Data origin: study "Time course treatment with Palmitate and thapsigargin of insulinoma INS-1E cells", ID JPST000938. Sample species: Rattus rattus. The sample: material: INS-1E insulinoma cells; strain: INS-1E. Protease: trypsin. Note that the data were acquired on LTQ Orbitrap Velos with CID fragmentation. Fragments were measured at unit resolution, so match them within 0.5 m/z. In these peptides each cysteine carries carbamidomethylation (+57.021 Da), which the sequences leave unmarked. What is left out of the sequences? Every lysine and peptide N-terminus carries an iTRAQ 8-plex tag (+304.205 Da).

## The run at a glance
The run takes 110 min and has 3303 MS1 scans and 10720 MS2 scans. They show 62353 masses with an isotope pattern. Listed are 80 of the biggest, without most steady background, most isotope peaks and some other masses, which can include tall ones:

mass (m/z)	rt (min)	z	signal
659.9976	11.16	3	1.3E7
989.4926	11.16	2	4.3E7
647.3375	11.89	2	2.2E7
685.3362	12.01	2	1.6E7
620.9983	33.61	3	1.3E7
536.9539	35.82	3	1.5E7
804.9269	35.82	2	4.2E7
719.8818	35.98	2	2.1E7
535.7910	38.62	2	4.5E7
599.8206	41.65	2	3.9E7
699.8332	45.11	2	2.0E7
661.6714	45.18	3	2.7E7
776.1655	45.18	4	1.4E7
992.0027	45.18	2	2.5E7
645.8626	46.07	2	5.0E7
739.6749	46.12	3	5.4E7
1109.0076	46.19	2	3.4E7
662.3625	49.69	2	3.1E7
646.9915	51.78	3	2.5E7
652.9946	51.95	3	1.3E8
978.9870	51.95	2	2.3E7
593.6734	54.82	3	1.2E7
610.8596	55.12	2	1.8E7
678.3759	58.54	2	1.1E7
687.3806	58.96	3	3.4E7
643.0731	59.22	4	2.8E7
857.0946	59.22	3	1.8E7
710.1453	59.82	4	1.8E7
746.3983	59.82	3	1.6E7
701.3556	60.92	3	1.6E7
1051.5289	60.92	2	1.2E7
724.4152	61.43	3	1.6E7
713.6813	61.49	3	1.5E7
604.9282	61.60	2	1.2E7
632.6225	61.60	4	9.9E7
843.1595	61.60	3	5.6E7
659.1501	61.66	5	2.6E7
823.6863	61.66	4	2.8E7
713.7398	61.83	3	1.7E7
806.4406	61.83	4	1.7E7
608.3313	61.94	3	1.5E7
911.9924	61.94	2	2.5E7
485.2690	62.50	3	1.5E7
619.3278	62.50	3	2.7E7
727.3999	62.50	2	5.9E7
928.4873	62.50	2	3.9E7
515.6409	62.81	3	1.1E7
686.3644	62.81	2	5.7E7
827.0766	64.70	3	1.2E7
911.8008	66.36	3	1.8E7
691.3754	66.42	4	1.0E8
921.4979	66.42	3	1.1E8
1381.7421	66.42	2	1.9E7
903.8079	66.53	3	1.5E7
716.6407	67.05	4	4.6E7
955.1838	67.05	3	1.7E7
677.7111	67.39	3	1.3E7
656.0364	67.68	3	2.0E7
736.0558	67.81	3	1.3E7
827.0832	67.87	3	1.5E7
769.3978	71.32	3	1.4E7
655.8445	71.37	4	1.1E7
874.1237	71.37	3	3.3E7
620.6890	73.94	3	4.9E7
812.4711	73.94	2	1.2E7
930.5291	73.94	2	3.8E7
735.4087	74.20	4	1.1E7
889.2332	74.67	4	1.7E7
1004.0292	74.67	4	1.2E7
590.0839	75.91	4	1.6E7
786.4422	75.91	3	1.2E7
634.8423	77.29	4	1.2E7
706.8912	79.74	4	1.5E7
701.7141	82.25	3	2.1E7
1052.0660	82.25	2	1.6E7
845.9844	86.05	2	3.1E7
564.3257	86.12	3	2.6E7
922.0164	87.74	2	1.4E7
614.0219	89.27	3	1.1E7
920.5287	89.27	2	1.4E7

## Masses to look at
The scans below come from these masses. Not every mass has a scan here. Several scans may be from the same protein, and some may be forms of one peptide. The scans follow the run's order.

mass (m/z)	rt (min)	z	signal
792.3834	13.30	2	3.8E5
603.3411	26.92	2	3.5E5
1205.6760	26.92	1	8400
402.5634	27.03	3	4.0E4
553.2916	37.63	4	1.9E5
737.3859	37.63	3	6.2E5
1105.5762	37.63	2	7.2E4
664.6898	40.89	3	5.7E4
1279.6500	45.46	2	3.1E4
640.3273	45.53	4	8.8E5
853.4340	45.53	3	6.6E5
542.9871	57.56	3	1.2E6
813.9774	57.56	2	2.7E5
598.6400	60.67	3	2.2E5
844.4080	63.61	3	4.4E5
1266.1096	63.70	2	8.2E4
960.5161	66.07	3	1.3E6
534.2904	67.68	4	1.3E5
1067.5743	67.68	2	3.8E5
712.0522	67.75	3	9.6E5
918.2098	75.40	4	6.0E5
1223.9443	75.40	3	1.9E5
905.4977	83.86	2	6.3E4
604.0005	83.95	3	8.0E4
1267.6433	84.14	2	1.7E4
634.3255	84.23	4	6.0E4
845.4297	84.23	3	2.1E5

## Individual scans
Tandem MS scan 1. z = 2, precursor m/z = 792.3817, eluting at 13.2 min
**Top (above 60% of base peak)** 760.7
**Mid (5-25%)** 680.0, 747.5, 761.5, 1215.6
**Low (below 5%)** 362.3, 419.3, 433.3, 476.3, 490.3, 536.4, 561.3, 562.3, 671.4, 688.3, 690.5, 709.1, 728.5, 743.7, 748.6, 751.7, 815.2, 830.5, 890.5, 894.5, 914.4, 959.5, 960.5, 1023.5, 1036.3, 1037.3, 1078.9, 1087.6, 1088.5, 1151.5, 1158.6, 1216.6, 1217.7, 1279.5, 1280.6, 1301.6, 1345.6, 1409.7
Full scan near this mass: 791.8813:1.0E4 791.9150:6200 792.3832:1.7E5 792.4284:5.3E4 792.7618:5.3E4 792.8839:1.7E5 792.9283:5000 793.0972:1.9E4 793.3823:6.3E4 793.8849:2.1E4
Sequences that fit:
#1 GAGGM[+15.9949]AEESGLER	fairly high, 90%
Explained peaks:
362.3  b1
433.3  b2
561.3  y5
562.3  y5 M+1
690.5  y6
747.5  b6-H2O
748.6  b6-H2O M+1
894.5  b7
1023.5  b8
1409.7  b12

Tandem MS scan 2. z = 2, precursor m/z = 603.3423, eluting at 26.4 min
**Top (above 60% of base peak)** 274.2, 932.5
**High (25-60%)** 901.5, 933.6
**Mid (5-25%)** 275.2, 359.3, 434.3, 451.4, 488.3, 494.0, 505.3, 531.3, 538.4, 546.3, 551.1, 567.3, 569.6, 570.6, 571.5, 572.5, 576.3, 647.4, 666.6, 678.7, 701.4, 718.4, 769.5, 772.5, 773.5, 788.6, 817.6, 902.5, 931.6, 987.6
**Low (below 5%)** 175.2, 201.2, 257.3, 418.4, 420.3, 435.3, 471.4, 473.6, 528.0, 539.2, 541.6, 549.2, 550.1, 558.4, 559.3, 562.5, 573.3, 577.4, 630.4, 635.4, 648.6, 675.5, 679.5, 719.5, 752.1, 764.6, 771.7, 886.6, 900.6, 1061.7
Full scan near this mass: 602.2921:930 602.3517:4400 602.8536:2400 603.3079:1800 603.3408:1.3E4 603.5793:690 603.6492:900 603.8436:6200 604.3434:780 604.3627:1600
Sequences that fit:
#1 EAAAAVDVR	high, 99%
Explained peaks:
175.2  y1
257.3  y2-NH3
274.2  y2
434.3  b1
435.3  b1 M+1
471.4  y4-NH3
488.3  y4
505.3  b2
558.4  b3-H2O
576.3  b3
577.4  b3 M+1
630.4  y6
647.4  b4
648.6  b4 M+1
701.4  y7
718.4  b5
719.5  b5 M+1
772.5  y8
773.5  y8 M+1
817.6  b6
932.5  b7
933.6  b7 M+1

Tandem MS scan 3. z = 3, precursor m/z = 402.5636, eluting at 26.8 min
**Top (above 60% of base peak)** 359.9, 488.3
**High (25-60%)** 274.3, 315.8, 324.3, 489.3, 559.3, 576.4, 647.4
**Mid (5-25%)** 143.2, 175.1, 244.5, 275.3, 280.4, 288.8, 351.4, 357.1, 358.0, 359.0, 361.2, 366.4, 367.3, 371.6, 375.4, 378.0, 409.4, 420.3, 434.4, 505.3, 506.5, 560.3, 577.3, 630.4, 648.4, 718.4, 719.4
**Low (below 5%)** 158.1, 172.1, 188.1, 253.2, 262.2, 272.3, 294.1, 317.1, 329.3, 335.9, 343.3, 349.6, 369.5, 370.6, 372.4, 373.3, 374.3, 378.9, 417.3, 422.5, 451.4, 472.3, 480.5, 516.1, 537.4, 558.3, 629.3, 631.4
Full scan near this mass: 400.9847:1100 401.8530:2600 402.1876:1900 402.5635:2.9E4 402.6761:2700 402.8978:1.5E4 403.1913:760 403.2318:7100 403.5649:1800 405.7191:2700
Same neutral mass as scan 2, at another charge and at about the same time. Shared peaks include that scan's b2, b3, b4, b5, y1, y2, y4 and y6.
Sequences that fit:
#1 EAAAAVDVR	high, 99%
Explained peaks:
158.1  y1-NH3
175.1  y1
244.5  y4²⁺
274.3  y2
280.4  y5²⁺
288.8  b3²⁺
315.8  y6²⁺
324.3  b4²⁺
351.4  y7²⁺
359.9  b5²⁺
409.4  b6²⁺
434.4  b1
488.3  y4
489.3  y4 M+1
505.3  b2
506.5  b2 M+1
558.3  b3-H2O
559.3  y5
560.3  y5 M+1
576.4  b3
577.3  b3 M+1
630.4  y6
631.4  y6 M+1
647.4  b4
648.4  b4 M+1
718.4  b5
719.4  b5 M+1

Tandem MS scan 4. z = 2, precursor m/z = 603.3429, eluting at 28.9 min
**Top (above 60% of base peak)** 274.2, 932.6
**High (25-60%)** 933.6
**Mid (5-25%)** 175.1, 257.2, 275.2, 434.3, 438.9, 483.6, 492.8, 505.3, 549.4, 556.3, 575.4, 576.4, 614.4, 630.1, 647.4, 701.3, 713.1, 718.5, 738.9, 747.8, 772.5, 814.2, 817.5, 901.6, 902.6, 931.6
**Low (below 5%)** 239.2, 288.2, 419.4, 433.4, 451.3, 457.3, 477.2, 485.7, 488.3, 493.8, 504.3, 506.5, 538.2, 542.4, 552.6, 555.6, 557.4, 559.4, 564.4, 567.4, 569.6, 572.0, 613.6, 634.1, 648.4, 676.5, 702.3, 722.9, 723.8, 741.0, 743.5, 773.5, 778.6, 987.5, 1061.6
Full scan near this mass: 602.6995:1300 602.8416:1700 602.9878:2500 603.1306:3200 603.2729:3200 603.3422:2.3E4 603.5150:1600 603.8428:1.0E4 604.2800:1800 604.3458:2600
Same precursor as scan 2, but 3 min later. The peaks in common include scan 2's b5, b6, b7, y1, y2, y4, y7 and y8.
Sequences that fit:
#1 EAAAAVDVR	high, 99%
Explained peaks:
175.1  y1
257.2  y2-NH3
274.2  y2
434.3  b1
477.2  a2
488.3  y4
505.3  b2
542.4  y5-NH3
559.4  y5
576.4  b3
647.4  b4
648.4  b4 M+1
701.3  y7
702.3  y7 M+1
718.5  b5
772.5  y8
773.5  y8 M+1
817.5  b6
932.6  b7
933.6  b7 M+1

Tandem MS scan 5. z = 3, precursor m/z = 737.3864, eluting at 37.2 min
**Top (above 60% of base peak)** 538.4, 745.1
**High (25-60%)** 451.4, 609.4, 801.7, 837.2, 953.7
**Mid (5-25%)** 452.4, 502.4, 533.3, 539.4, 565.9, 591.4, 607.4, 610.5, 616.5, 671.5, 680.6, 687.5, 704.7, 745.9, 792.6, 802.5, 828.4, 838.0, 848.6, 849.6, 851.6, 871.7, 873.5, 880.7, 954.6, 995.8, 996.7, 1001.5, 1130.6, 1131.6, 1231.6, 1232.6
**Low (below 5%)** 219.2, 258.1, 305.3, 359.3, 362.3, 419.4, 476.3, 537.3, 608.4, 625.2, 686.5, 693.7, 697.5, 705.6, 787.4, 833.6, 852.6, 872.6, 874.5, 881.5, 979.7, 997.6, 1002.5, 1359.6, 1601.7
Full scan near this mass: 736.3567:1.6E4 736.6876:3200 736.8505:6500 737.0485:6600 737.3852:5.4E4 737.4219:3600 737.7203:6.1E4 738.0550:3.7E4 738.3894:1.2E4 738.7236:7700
Sequences that fit:
#1 GGGGPGGEQETQELASK	high, 99%
Explained peaks:
305.3  y3²⁺
362.3  b1
419.4  b2
451.4  y1
452.4  y1 M+1
476.3  b3
533.3  b4
538.4  y2
539.4  y2 M+1
565.9  b10²⁺
591.4  y3-H2O
607.4  b11-H2O²⁺
609.4  y3
610.5  y3 M+1
616.5  b11²⁺
671.5  b12-H2O²⁺
680.6  b12²⁺
687.5  b6
745.1  b13²⁺
792.6  b14-H2O²⁺
801.7  b14²⁺
833.6  y5-H2O
837.2  b15²⁺
851.6  y5
852.6  y5 M+1
873.5  b8
874.5  b8 M+1
880.7  b16²⁺
979.7  y6
1001.5  b9
1002.5  b9 M+1
1130.6  b10
1131.6  b10 M+1
1231.6  b11
1232.6  b11 M+1
1359.6  b12
1601.7  b14

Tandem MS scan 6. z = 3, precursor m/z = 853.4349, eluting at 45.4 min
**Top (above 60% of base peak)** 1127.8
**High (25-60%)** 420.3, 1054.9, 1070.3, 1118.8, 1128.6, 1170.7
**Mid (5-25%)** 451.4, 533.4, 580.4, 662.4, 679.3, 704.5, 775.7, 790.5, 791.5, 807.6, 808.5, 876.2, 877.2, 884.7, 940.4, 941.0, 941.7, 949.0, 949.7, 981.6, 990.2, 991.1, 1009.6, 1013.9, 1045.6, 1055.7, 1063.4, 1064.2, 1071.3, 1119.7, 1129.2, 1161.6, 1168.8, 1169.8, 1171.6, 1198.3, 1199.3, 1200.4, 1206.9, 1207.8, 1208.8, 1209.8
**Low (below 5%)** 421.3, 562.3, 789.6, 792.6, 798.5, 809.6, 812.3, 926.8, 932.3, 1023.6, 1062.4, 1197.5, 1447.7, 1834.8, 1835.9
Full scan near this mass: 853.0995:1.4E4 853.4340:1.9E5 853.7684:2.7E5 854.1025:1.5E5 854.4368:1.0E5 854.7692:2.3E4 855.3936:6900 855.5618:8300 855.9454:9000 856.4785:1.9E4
Sequences that fit:
#1 DLEEW[+31.9898]NQRQSEQVEK	fairly high, 90%
Explained peaks:
420.3  b1
421.3  b1 M+1
451.4  y1
533.4  b2
580.4  y2
662.4  b3
679.3  y3
704.5  b8²⁺
775.7  y10²⁺
789.6  y4-H2O
790.5  y4-NH3
791.5  b4
792.6  b4 M+1
807.6  y4
812.3  b10²⁺
884.7  y11²⁺
949.0  y12²⁺
990.2  b13²⁺
1009.6  b5
1013.9  y13²⁺
1023.6  y6
1045.6  b14-H2O²⁺
1054.9  b14²⁺
1070.3  y14²⁺

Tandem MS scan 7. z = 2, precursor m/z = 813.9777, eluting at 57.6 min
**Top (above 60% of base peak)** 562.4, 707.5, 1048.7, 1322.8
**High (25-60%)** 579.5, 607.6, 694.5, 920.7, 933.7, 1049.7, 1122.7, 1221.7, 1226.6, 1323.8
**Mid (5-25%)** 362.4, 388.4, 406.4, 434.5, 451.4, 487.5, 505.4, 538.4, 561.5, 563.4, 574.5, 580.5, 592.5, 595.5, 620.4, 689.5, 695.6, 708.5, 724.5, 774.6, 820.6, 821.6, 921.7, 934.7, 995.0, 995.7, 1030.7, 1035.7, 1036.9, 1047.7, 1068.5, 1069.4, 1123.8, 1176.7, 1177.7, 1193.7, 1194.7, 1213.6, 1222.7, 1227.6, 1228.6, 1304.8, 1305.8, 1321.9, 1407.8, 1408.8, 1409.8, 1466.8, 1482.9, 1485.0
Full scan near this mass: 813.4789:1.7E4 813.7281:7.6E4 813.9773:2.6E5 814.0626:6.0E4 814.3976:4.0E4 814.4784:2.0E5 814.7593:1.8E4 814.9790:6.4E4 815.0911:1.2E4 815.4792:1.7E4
Sequences that fit:
#1 TVSDLIDQK	high, 99%
Explained peaks:
406.4  b1
434.5  y1-NH3
451.4  y1
487.5  b2-H2O
505.4  b2
561.5  y2-H2O
574.5  b3-H2O
579.5  y2
580.5  y2 M+1
592.5  b3
689.5  b4-H2O
694.5  y3
695.6  y3 M+1
707.5  b4
708.5  b4 M+1
820.6  b5
821.6  b5 M+1
920.7  y5
921.7  y5 M+1
933.7  b6
934.7  b6 M+1
1030.7  b7-H2O
1035.7  y6
1048.7  b7
1049.7  b7 M+1
1122.7  y7
1123.8  y7 M+1
1176.7  b8
1177.7  b8 M+1
1221.7  y8
1222.7  y8 M+1

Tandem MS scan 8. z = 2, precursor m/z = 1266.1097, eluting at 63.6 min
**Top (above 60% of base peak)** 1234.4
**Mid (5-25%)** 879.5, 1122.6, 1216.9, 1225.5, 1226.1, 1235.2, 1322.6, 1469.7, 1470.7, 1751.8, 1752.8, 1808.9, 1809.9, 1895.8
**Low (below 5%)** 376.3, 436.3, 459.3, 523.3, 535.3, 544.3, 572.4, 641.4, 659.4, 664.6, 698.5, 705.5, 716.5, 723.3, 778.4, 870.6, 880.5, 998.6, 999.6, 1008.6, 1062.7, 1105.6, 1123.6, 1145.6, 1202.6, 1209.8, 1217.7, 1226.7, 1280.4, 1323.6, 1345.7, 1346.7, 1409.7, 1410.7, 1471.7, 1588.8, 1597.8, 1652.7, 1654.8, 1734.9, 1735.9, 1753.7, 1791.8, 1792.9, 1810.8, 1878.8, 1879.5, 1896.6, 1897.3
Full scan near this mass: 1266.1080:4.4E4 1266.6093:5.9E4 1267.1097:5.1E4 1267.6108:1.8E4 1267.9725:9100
Sequences that fit:
#1 AM[+15.9949]LSGPGQFAENETNEVNFR	high, 99%
Explained peaks:
376.3  b1
436.3  y3
523.3  b2
535.3  y4
778.4  y6
879.5  y7
880.5  y7 M+1
1008.6  y8
1062.7  b8
1105.6  y9-NH3
1122.6  y9
1123.6  y9 M+1
1322.6  y11
1323.6  y11 M+1
1409.7  b11
1410.7  b11 M+1
1469.7  y12
1470.7  y12 M+1
1734.9  y15-NH3
1751.8  y15
1752.8  y15 M+1
1808.9  y16
1809.9  y16 M+1
1878.8  y17-NH3
1895.8  y17
1896.6  y17 M+1

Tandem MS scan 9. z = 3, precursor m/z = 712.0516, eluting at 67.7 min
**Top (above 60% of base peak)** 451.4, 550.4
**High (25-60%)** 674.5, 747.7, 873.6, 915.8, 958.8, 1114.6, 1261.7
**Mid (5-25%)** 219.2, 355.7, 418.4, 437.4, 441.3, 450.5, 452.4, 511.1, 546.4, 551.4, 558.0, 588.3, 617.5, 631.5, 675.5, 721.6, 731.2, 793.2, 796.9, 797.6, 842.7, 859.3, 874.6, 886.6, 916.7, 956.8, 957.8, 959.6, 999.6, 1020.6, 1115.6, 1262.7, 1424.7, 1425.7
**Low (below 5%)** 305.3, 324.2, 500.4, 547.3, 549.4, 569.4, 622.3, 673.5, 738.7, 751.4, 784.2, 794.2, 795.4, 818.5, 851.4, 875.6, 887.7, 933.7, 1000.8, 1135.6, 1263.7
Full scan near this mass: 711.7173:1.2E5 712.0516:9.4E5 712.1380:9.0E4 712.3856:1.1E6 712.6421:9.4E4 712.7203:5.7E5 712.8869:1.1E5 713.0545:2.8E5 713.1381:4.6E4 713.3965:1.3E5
Sequences that fit:
#1 IQQPDLDFYCVK	high, 99%
Explained peaks:
355.7  y3²⁺
418.4  b1
437.4  y4²⁺
451.4  y1
452.4  y1 M+1
500.4  b6²⁺
511.1  y5²⁺
546.4  b2
547.3  b2 M+1
550.4  y2
551.4  y2 M+1
558.0  b7²⁺
631.5  b8²⁺
673.5  y8-H2O²⁺
674.5  b3
675.5  b3 M+1
731.2  y9²⁺
793.2  b10²⁺
873.6  y4
874.6  y4 M+1
886.6  b5
887.7  b5 M+1
999.6  b6
1000.8  b6 M+1
1020.6  y5
1114.6  b7
1115.6  b7 M+1
1135.6  y6
1261.7  b8
1262.7  b8 M+1
1424.7  b9
1425.7  b9 M+1

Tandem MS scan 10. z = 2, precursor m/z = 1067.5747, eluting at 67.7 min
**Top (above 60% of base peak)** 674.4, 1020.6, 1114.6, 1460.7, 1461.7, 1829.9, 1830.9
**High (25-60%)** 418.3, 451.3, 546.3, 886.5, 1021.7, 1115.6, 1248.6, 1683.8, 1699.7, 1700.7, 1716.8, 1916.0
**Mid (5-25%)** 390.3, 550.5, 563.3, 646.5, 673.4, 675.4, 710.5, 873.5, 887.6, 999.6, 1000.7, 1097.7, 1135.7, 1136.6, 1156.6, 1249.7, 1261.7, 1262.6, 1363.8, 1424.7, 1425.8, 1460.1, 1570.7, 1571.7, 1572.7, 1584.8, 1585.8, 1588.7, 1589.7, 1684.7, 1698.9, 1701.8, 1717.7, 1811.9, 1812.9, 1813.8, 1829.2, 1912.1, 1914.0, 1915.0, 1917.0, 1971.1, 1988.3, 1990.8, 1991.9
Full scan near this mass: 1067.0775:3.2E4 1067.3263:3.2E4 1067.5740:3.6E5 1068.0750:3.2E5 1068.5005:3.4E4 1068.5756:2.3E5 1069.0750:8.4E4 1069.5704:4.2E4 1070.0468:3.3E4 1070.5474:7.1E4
Same neutral mass as scan 9, at another charge and at about the same time. The peaks in common include that scan's b7, b8, b9, y1, y2, y4, y5 and y6.
Sequences that fit:
#1 IQQPDLDFYCVK	high, 99%
Explained peaks:
390.3  a1
418.3  b1
451.3  y1
546.3  b2
550.5  y2
646.5  a3
673.4  y8-H2O²⁺
674.4  b3
675.4  b3 M+1
710.5  y3
873.5  y4
886.5  b5
887.6  b5 M+1
999.6  b6
1000.7  b6 M+1
1020.6  y5
1021.7  y5 M+1
1097.7  b7-NH3
1114.6  b7
1115.6  b7 M+1
1135.7  y6
1136.6  y6 M+1
1248.6  y7
1249.7  y7 M+1
1261.7  b8
1262.6  b8 M+1
1363.8  y8
1424.7  b9
1425.8  b9 M+1
1460.7  y9
1461.7  y9 M+1
1570.7  y10-H2O
1571.7  y10-NH3
1572.7  y10-NH3 M+1
1584.8  b10
1585.8  b10 M+1
1588.7  y10
1589.7  y10 M+1
1683.8  b11
1684.7  b11 M+1
1698.9  y11-H2O
1716.8  y11
1717.7  y11 M+1

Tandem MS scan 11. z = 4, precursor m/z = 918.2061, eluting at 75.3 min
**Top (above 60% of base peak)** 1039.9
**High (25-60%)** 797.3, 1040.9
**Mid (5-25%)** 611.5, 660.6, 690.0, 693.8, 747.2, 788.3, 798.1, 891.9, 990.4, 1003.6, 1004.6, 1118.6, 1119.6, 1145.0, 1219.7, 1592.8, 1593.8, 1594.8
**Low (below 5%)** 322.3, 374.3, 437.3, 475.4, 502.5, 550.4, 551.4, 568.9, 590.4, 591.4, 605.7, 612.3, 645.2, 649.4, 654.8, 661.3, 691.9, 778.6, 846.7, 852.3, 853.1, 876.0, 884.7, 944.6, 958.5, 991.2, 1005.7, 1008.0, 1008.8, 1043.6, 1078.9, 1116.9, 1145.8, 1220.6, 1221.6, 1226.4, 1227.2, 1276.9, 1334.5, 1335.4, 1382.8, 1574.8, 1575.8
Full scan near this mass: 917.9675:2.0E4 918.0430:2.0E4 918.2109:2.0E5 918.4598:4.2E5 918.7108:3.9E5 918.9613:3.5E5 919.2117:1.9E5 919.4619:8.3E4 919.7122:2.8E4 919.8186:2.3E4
Sequences that fit:
#1 SSSGM[+15.9949]PIRIENPNQFVPLYTDPQEVLDM[+15.9949]R	high, 99%
Explained peaks:
322.3  y2
437.3  y3
502.5  y8²⁺
550.4  y4
551.4  y4 M+1
649.4  y5
690.0  b10²⁺
747.2  b11²⁺
797.3  y13²⁺
846.7  y14²⁺
990.4  b15²⁺
1003.6  y8
1004.6  y8 M+1
1039.9  b16²⁺
1118.6  y9
1145.0  b18²⁺
1219.7  y10
1220.6  y10 M+1
1226.4  b19²⁺
1334.5  b21²⁺
1574.8  y13-H2O
1592.8  y13
1593.8  y13 M+1

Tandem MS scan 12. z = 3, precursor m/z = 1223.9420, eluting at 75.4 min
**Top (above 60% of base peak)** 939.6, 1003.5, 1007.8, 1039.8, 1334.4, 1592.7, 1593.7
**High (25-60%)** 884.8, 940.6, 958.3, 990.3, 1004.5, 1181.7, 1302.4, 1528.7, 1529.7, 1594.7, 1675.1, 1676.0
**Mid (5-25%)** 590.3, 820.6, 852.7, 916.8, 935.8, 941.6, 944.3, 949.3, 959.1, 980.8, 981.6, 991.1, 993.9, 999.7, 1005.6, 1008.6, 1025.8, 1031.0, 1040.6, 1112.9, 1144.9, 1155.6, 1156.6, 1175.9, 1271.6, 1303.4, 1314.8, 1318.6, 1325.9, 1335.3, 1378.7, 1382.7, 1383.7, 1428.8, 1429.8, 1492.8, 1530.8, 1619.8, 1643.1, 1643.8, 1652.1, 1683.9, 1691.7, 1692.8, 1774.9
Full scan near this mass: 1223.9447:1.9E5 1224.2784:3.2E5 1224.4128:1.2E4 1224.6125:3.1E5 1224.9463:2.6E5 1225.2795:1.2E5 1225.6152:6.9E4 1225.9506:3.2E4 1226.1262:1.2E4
Same neutral mass as scan 11, at another charge and at about the same time. Recurring here: that scan's b15²⁺, b16²⁺, b18²⁺, b21²⁺, y8 and y13.
Sequences that fit:
#1 SSSGM[+15.9949]PIRIENPNQFVPLYTDPQEVLDM[+15.9949]R	fairly high, 90%
Explained peaks:
852.7  b13²⁺
916.8  b14²⁺
990.3  b15²⁺
1003.5  y8
1004.5  y8 M+1
1031.0  b16-H2O²⁺ or b16-NH3²⁺
1039.8  b16²⁺
1144.9  b18²⁺
1334.4  b21²⁺
1378.7  b10
1382.7  y11
1383.7  y11 M+1
1492.8  b11
1592.7  y13
1593.7  y13 M+1
1675.1  b27²⁺
1691.7  y14
1692.8  y14 M+1

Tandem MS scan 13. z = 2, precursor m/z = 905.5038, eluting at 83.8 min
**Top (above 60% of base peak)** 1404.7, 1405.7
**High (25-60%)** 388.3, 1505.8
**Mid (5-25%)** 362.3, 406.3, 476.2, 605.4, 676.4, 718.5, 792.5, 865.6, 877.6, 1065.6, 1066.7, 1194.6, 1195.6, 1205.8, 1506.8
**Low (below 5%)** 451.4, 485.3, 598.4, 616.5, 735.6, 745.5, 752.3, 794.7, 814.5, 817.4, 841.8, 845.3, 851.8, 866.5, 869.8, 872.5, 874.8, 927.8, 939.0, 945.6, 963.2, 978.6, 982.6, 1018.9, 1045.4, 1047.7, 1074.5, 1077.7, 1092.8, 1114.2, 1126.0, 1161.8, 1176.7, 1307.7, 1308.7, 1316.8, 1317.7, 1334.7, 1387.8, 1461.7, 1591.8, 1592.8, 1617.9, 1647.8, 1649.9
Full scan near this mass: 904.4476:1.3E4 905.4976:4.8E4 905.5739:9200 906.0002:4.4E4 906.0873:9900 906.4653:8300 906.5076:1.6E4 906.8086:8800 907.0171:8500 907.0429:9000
Sequences that fit:
#1 TPIESLFIEATER	fairly high, 90%
Explained peaks:
388.3  y3-NH3
406.3  b1
476.2  y4
485.3  b2-H2O
598.4  b3-H2O
605.4  y5
616.5  b3
718.5  y6
745.5  b4
814.5  b5-H2O
865.6  y7
866.5  y7 M+1
945.6  b6
978.6  y8
1047.7  y9-H2O
1065.6  y9
1066.7  y9 M+1
1074.5  b7-H2O
1092.8  b7
1176.7  y10-H2O
1194.6  y10
1195.6  y10 M+1
1205.8  b8
1307.7  y11
1308.7  y11 M+1
1316.8  b9-H2O
1334.7  b9
1404.7  y12
1617.9  b12-H2O

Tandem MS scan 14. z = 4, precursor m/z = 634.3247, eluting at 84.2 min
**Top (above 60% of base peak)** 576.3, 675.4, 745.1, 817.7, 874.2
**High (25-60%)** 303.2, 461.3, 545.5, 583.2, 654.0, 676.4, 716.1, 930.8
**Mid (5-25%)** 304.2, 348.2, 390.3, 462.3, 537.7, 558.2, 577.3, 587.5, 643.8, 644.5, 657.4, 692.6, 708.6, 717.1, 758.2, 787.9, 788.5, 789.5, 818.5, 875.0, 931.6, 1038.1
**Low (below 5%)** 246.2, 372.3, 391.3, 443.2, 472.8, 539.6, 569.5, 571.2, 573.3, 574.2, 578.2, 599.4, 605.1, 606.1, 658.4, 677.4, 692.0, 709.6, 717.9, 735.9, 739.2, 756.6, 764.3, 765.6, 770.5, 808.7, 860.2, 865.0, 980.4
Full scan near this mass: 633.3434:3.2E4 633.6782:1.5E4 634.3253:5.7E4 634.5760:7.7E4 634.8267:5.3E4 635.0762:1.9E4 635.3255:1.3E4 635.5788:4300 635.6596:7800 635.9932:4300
Sequences that fit:
#1 EHPENYVLEW[+31.9898]LLVDASGAR	fairly high, 90%
Explained peaks:
246.2  y2
303.2  y3
390.3  y4
391.3  y4 M+1
443.2  y5-H2O
461.3  y5
462.3  y5 M+1
558.2  y6-H2O
576.3  y6
577.3  y6 M+1
587.5  b7²⁺
643.8  b8²⁺
657.4  y7-H2O
675.4  y7
676.4  y7 M+1
708.6  b9²⁺
770.5  y8-H2O
788.5  y8
789.5  y8 M+1
817.7  b10²⁺
874.2  b11²⁺
930.8  b12²⁺

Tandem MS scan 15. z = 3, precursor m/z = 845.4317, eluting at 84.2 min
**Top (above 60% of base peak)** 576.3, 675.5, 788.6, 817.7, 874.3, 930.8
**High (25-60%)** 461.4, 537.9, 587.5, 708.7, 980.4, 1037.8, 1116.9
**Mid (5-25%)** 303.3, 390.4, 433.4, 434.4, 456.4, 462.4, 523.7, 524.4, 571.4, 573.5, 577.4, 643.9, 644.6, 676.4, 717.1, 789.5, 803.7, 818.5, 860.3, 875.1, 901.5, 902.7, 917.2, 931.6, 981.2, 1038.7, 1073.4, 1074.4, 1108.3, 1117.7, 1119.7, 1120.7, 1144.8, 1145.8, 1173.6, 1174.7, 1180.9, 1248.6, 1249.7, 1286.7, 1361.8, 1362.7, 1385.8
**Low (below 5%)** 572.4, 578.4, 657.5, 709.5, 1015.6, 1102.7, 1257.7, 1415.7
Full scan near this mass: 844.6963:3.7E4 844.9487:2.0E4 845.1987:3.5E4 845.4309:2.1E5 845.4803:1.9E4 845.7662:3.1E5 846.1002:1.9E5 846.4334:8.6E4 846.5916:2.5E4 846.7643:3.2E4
The same neutral mass as scan 14, at another charge and at about the same time. Recurring here: that scan's b10²⁺, b11²⁺, b12²⁺, y3, y5, y6, y7 and y8.
Sequences that fit:
#1 EHPENYVLEW[+31.9898]LLVDASGAR	fairly high, 90%
Explained peaks:
303.3  y3
390.4  y4 or b4-H2O²⁺
434.4  b1
456.4  b5²⁺
461.4  y5
462.4  y5 M+1
537.9  b6²⁺
571.4  b2
572.4  b2 M+1
576.3  y6
577.4  y6 M+1
587.5  b7²⁺
643.9  b8²⁺
657.5  y7-H2O
675.5  y7
676.4  y7 M+1
708.7  b9²⁺
788.6  y8
789.5  y8 M+1
817.7  b10²⁺
874.3  b11²⁺
901.5  y9
902.7  y9 M+1
930.8  b12²⁺
980.4  b13²⁺
1037.8  b14²⁺
1073.4  b15²⁺
1102.7  y10-NH3
1116.9  b16²⁺
1119.7  y10
1120.7  y10 M+1
1173.6  b7
1174.7  b7 M+1
1180.9  b18²⁺
1248.6  y11
1249.7  y11 M+1
1286.7  b8
1361.8  y12
1362.7  y12 M+1
1415.7  b9

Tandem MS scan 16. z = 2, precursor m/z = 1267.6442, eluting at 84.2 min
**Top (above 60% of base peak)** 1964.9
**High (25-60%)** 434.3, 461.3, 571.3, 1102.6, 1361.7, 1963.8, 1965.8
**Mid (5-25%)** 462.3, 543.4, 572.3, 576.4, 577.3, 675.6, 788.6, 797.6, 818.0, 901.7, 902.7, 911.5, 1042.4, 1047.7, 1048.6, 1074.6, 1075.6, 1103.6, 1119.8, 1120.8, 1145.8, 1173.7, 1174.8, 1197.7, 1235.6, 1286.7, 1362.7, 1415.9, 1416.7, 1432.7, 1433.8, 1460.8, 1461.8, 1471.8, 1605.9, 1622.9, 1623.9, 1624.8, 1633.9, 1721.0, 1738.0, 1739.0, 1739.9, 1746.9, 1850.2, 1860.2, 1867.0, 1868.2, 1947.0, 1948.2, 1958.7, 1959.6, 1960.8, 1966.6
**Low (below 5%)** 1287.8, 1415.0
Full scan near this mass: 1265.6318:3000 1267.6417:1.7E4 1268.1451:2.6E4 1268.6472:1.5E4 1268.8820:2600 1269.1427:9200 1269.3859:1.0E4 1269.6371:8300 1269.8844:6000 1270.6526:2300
Same neutral mass as scan 15, in a different charge state and at about the same time. Recurring here: that scan's b9, y5, y6, y7, y8, y9, y10 and y12.
Sequences that fit:
#1 EHPENYVLEW[+31.9898]LLVDASGAR	fairly high, 90%
Explained peaks:
434.3  b1
461.3  y5
462.3  y5 M+1
543.4  a2
571.3  b2
572.3  b2 M+1
576.4  y6
675.6  y7
788.6  y8
797.6  b4
901.7  y9
902.7  y9 M+1
911.5  b5
1074.6  b6
1075.6  b6 M+1
1102.6  y10-NH3
1103.6  y10-NH3 M+1
1119.8  y10
1120.8  y10 M+1
1173.7  b7
1174.8  b7 M+1
1286.7  b8
1287.8  b8 M+1
1361.7  y12
1362.7  y12 M+1
1415.9  b9
1416.7  b9 M+1
1460.8  y13
1605.9  y14-H2O or a10
1623.9  y14
1624.8  y14 M+1
1633.9  b10
1721.0  y15-NH3
1738.0  y15
1739.0  y15 M+1
1746.9  b11
1860.2  b12
1867.0  y16
1868.2  y16 M+1
1947.0  y17-NH3
1963.8  y17

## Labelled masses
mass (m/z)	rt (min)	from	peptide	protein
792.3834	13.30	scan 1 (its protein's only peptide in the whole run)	GAGGM[+15.9949]AEESGLER	Fchsd1 (rests on one peptide)
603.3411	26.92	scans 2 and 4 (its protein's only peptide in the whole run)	EAAAAVDVR	Dip2c (rests on one peptide)
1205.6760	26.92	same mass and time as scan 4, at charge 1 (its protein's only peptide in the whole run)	EAAAAVDVR	Dip2c (rests on one peptide)
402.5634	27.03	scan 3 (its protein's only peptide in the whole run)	EAAAAVDVR	Dip2c (rests on one peptide)
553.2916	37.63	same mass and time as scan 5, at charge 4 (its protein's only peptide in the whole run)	GGGGPGGEQETQELASK	Purb (rests on one peptide)
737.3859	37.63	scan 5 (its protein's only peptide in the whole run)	GGGGPGGEQETQELASK	Purb (rests on one peptide)
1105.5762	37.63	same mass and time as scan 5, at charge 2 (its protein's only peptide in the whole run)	GGGGPGGEQETQELASK	Purb (rests on one peptide)
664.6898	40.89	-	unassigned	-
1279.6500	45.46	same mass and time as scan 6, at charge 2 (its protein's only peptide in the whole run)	DLEEW[+31.9898]NQRQSEQVEK	Cltb (rests on one peptide)
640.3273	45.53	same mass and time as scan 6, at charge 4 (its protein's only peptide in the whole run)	DLEEW[+31.9898]NQRQSEQVEK	Cltb (rests on one peptide)
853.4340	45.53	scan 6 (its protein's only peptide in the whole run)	DLEEW[+31.9898]NQRQSEQVEK	Cltb (rests on one peptide)
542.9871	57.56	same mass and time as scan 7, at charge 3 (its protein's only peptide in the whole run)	TVSDLIDQK	Eif3l (rests on one peptide)
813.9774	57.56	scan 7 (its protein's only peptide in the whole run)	TVSDLIDQK	Eif3l (rests on one peptide)
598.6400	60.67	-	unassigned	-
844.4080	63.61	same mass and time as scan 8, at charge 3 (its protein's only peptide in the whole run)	AM[+15.9949]LSGPGQFAENETNEVNFR	Eloc (rests on one peptide)
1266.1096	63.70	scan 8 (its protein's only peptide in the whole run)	AM[+15.9949]LSGPGQFAENETNEVNFR	Eloc (rests on one peptide)
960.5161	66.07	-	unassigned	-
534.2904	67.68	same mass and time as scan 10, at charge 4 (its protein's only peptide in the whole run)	IQQPDLDFYCVK	Mindy1 (rests on one peptide)
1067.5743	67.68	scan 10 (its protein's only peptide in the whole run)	IQQPDLDFYCVK	Mindy1 (rests on one peptide)
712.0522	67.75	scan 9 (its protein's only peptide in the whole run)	IQQPDLDFYCVK	Mindy1 (rests on one peptide)
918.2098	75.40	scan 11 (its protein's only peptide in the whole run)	SSSGM[+15.9949]PIRIENPNQFVPLYTDPQEVLDM[+15.9949]R	Add2 (rests on one peptide)
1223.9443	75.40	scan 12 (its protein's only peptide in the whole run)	SSSGM[+15.9949]PIRIENPNQFVPLYTDPQEVLDM[+15.9949]R	Add2 (rests on one peptide)
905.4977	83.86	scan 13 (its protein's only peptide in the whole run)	TPIESLFIEATER	Myo9b (rests on one peptide)
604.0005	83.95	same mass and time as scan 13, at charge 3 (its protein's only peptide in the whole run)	TPIESLFIEATER	Myo9b (rests on one peptide)
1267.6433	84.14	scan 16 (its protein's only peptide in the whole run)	EHPENYVLEW[+31.9898]LLVDASGAR	Bcam (rests on one peptide)
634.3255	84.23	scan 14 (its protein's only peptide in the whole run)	EHPENYVLEW[+31.9898]LLVDASGAR	Bcam (rests on one peptide)
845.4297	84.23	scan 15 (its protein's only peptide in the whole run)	EHPENYVLEW[+31.9898]LLVDASGAR	Bcam (rests on one peptide)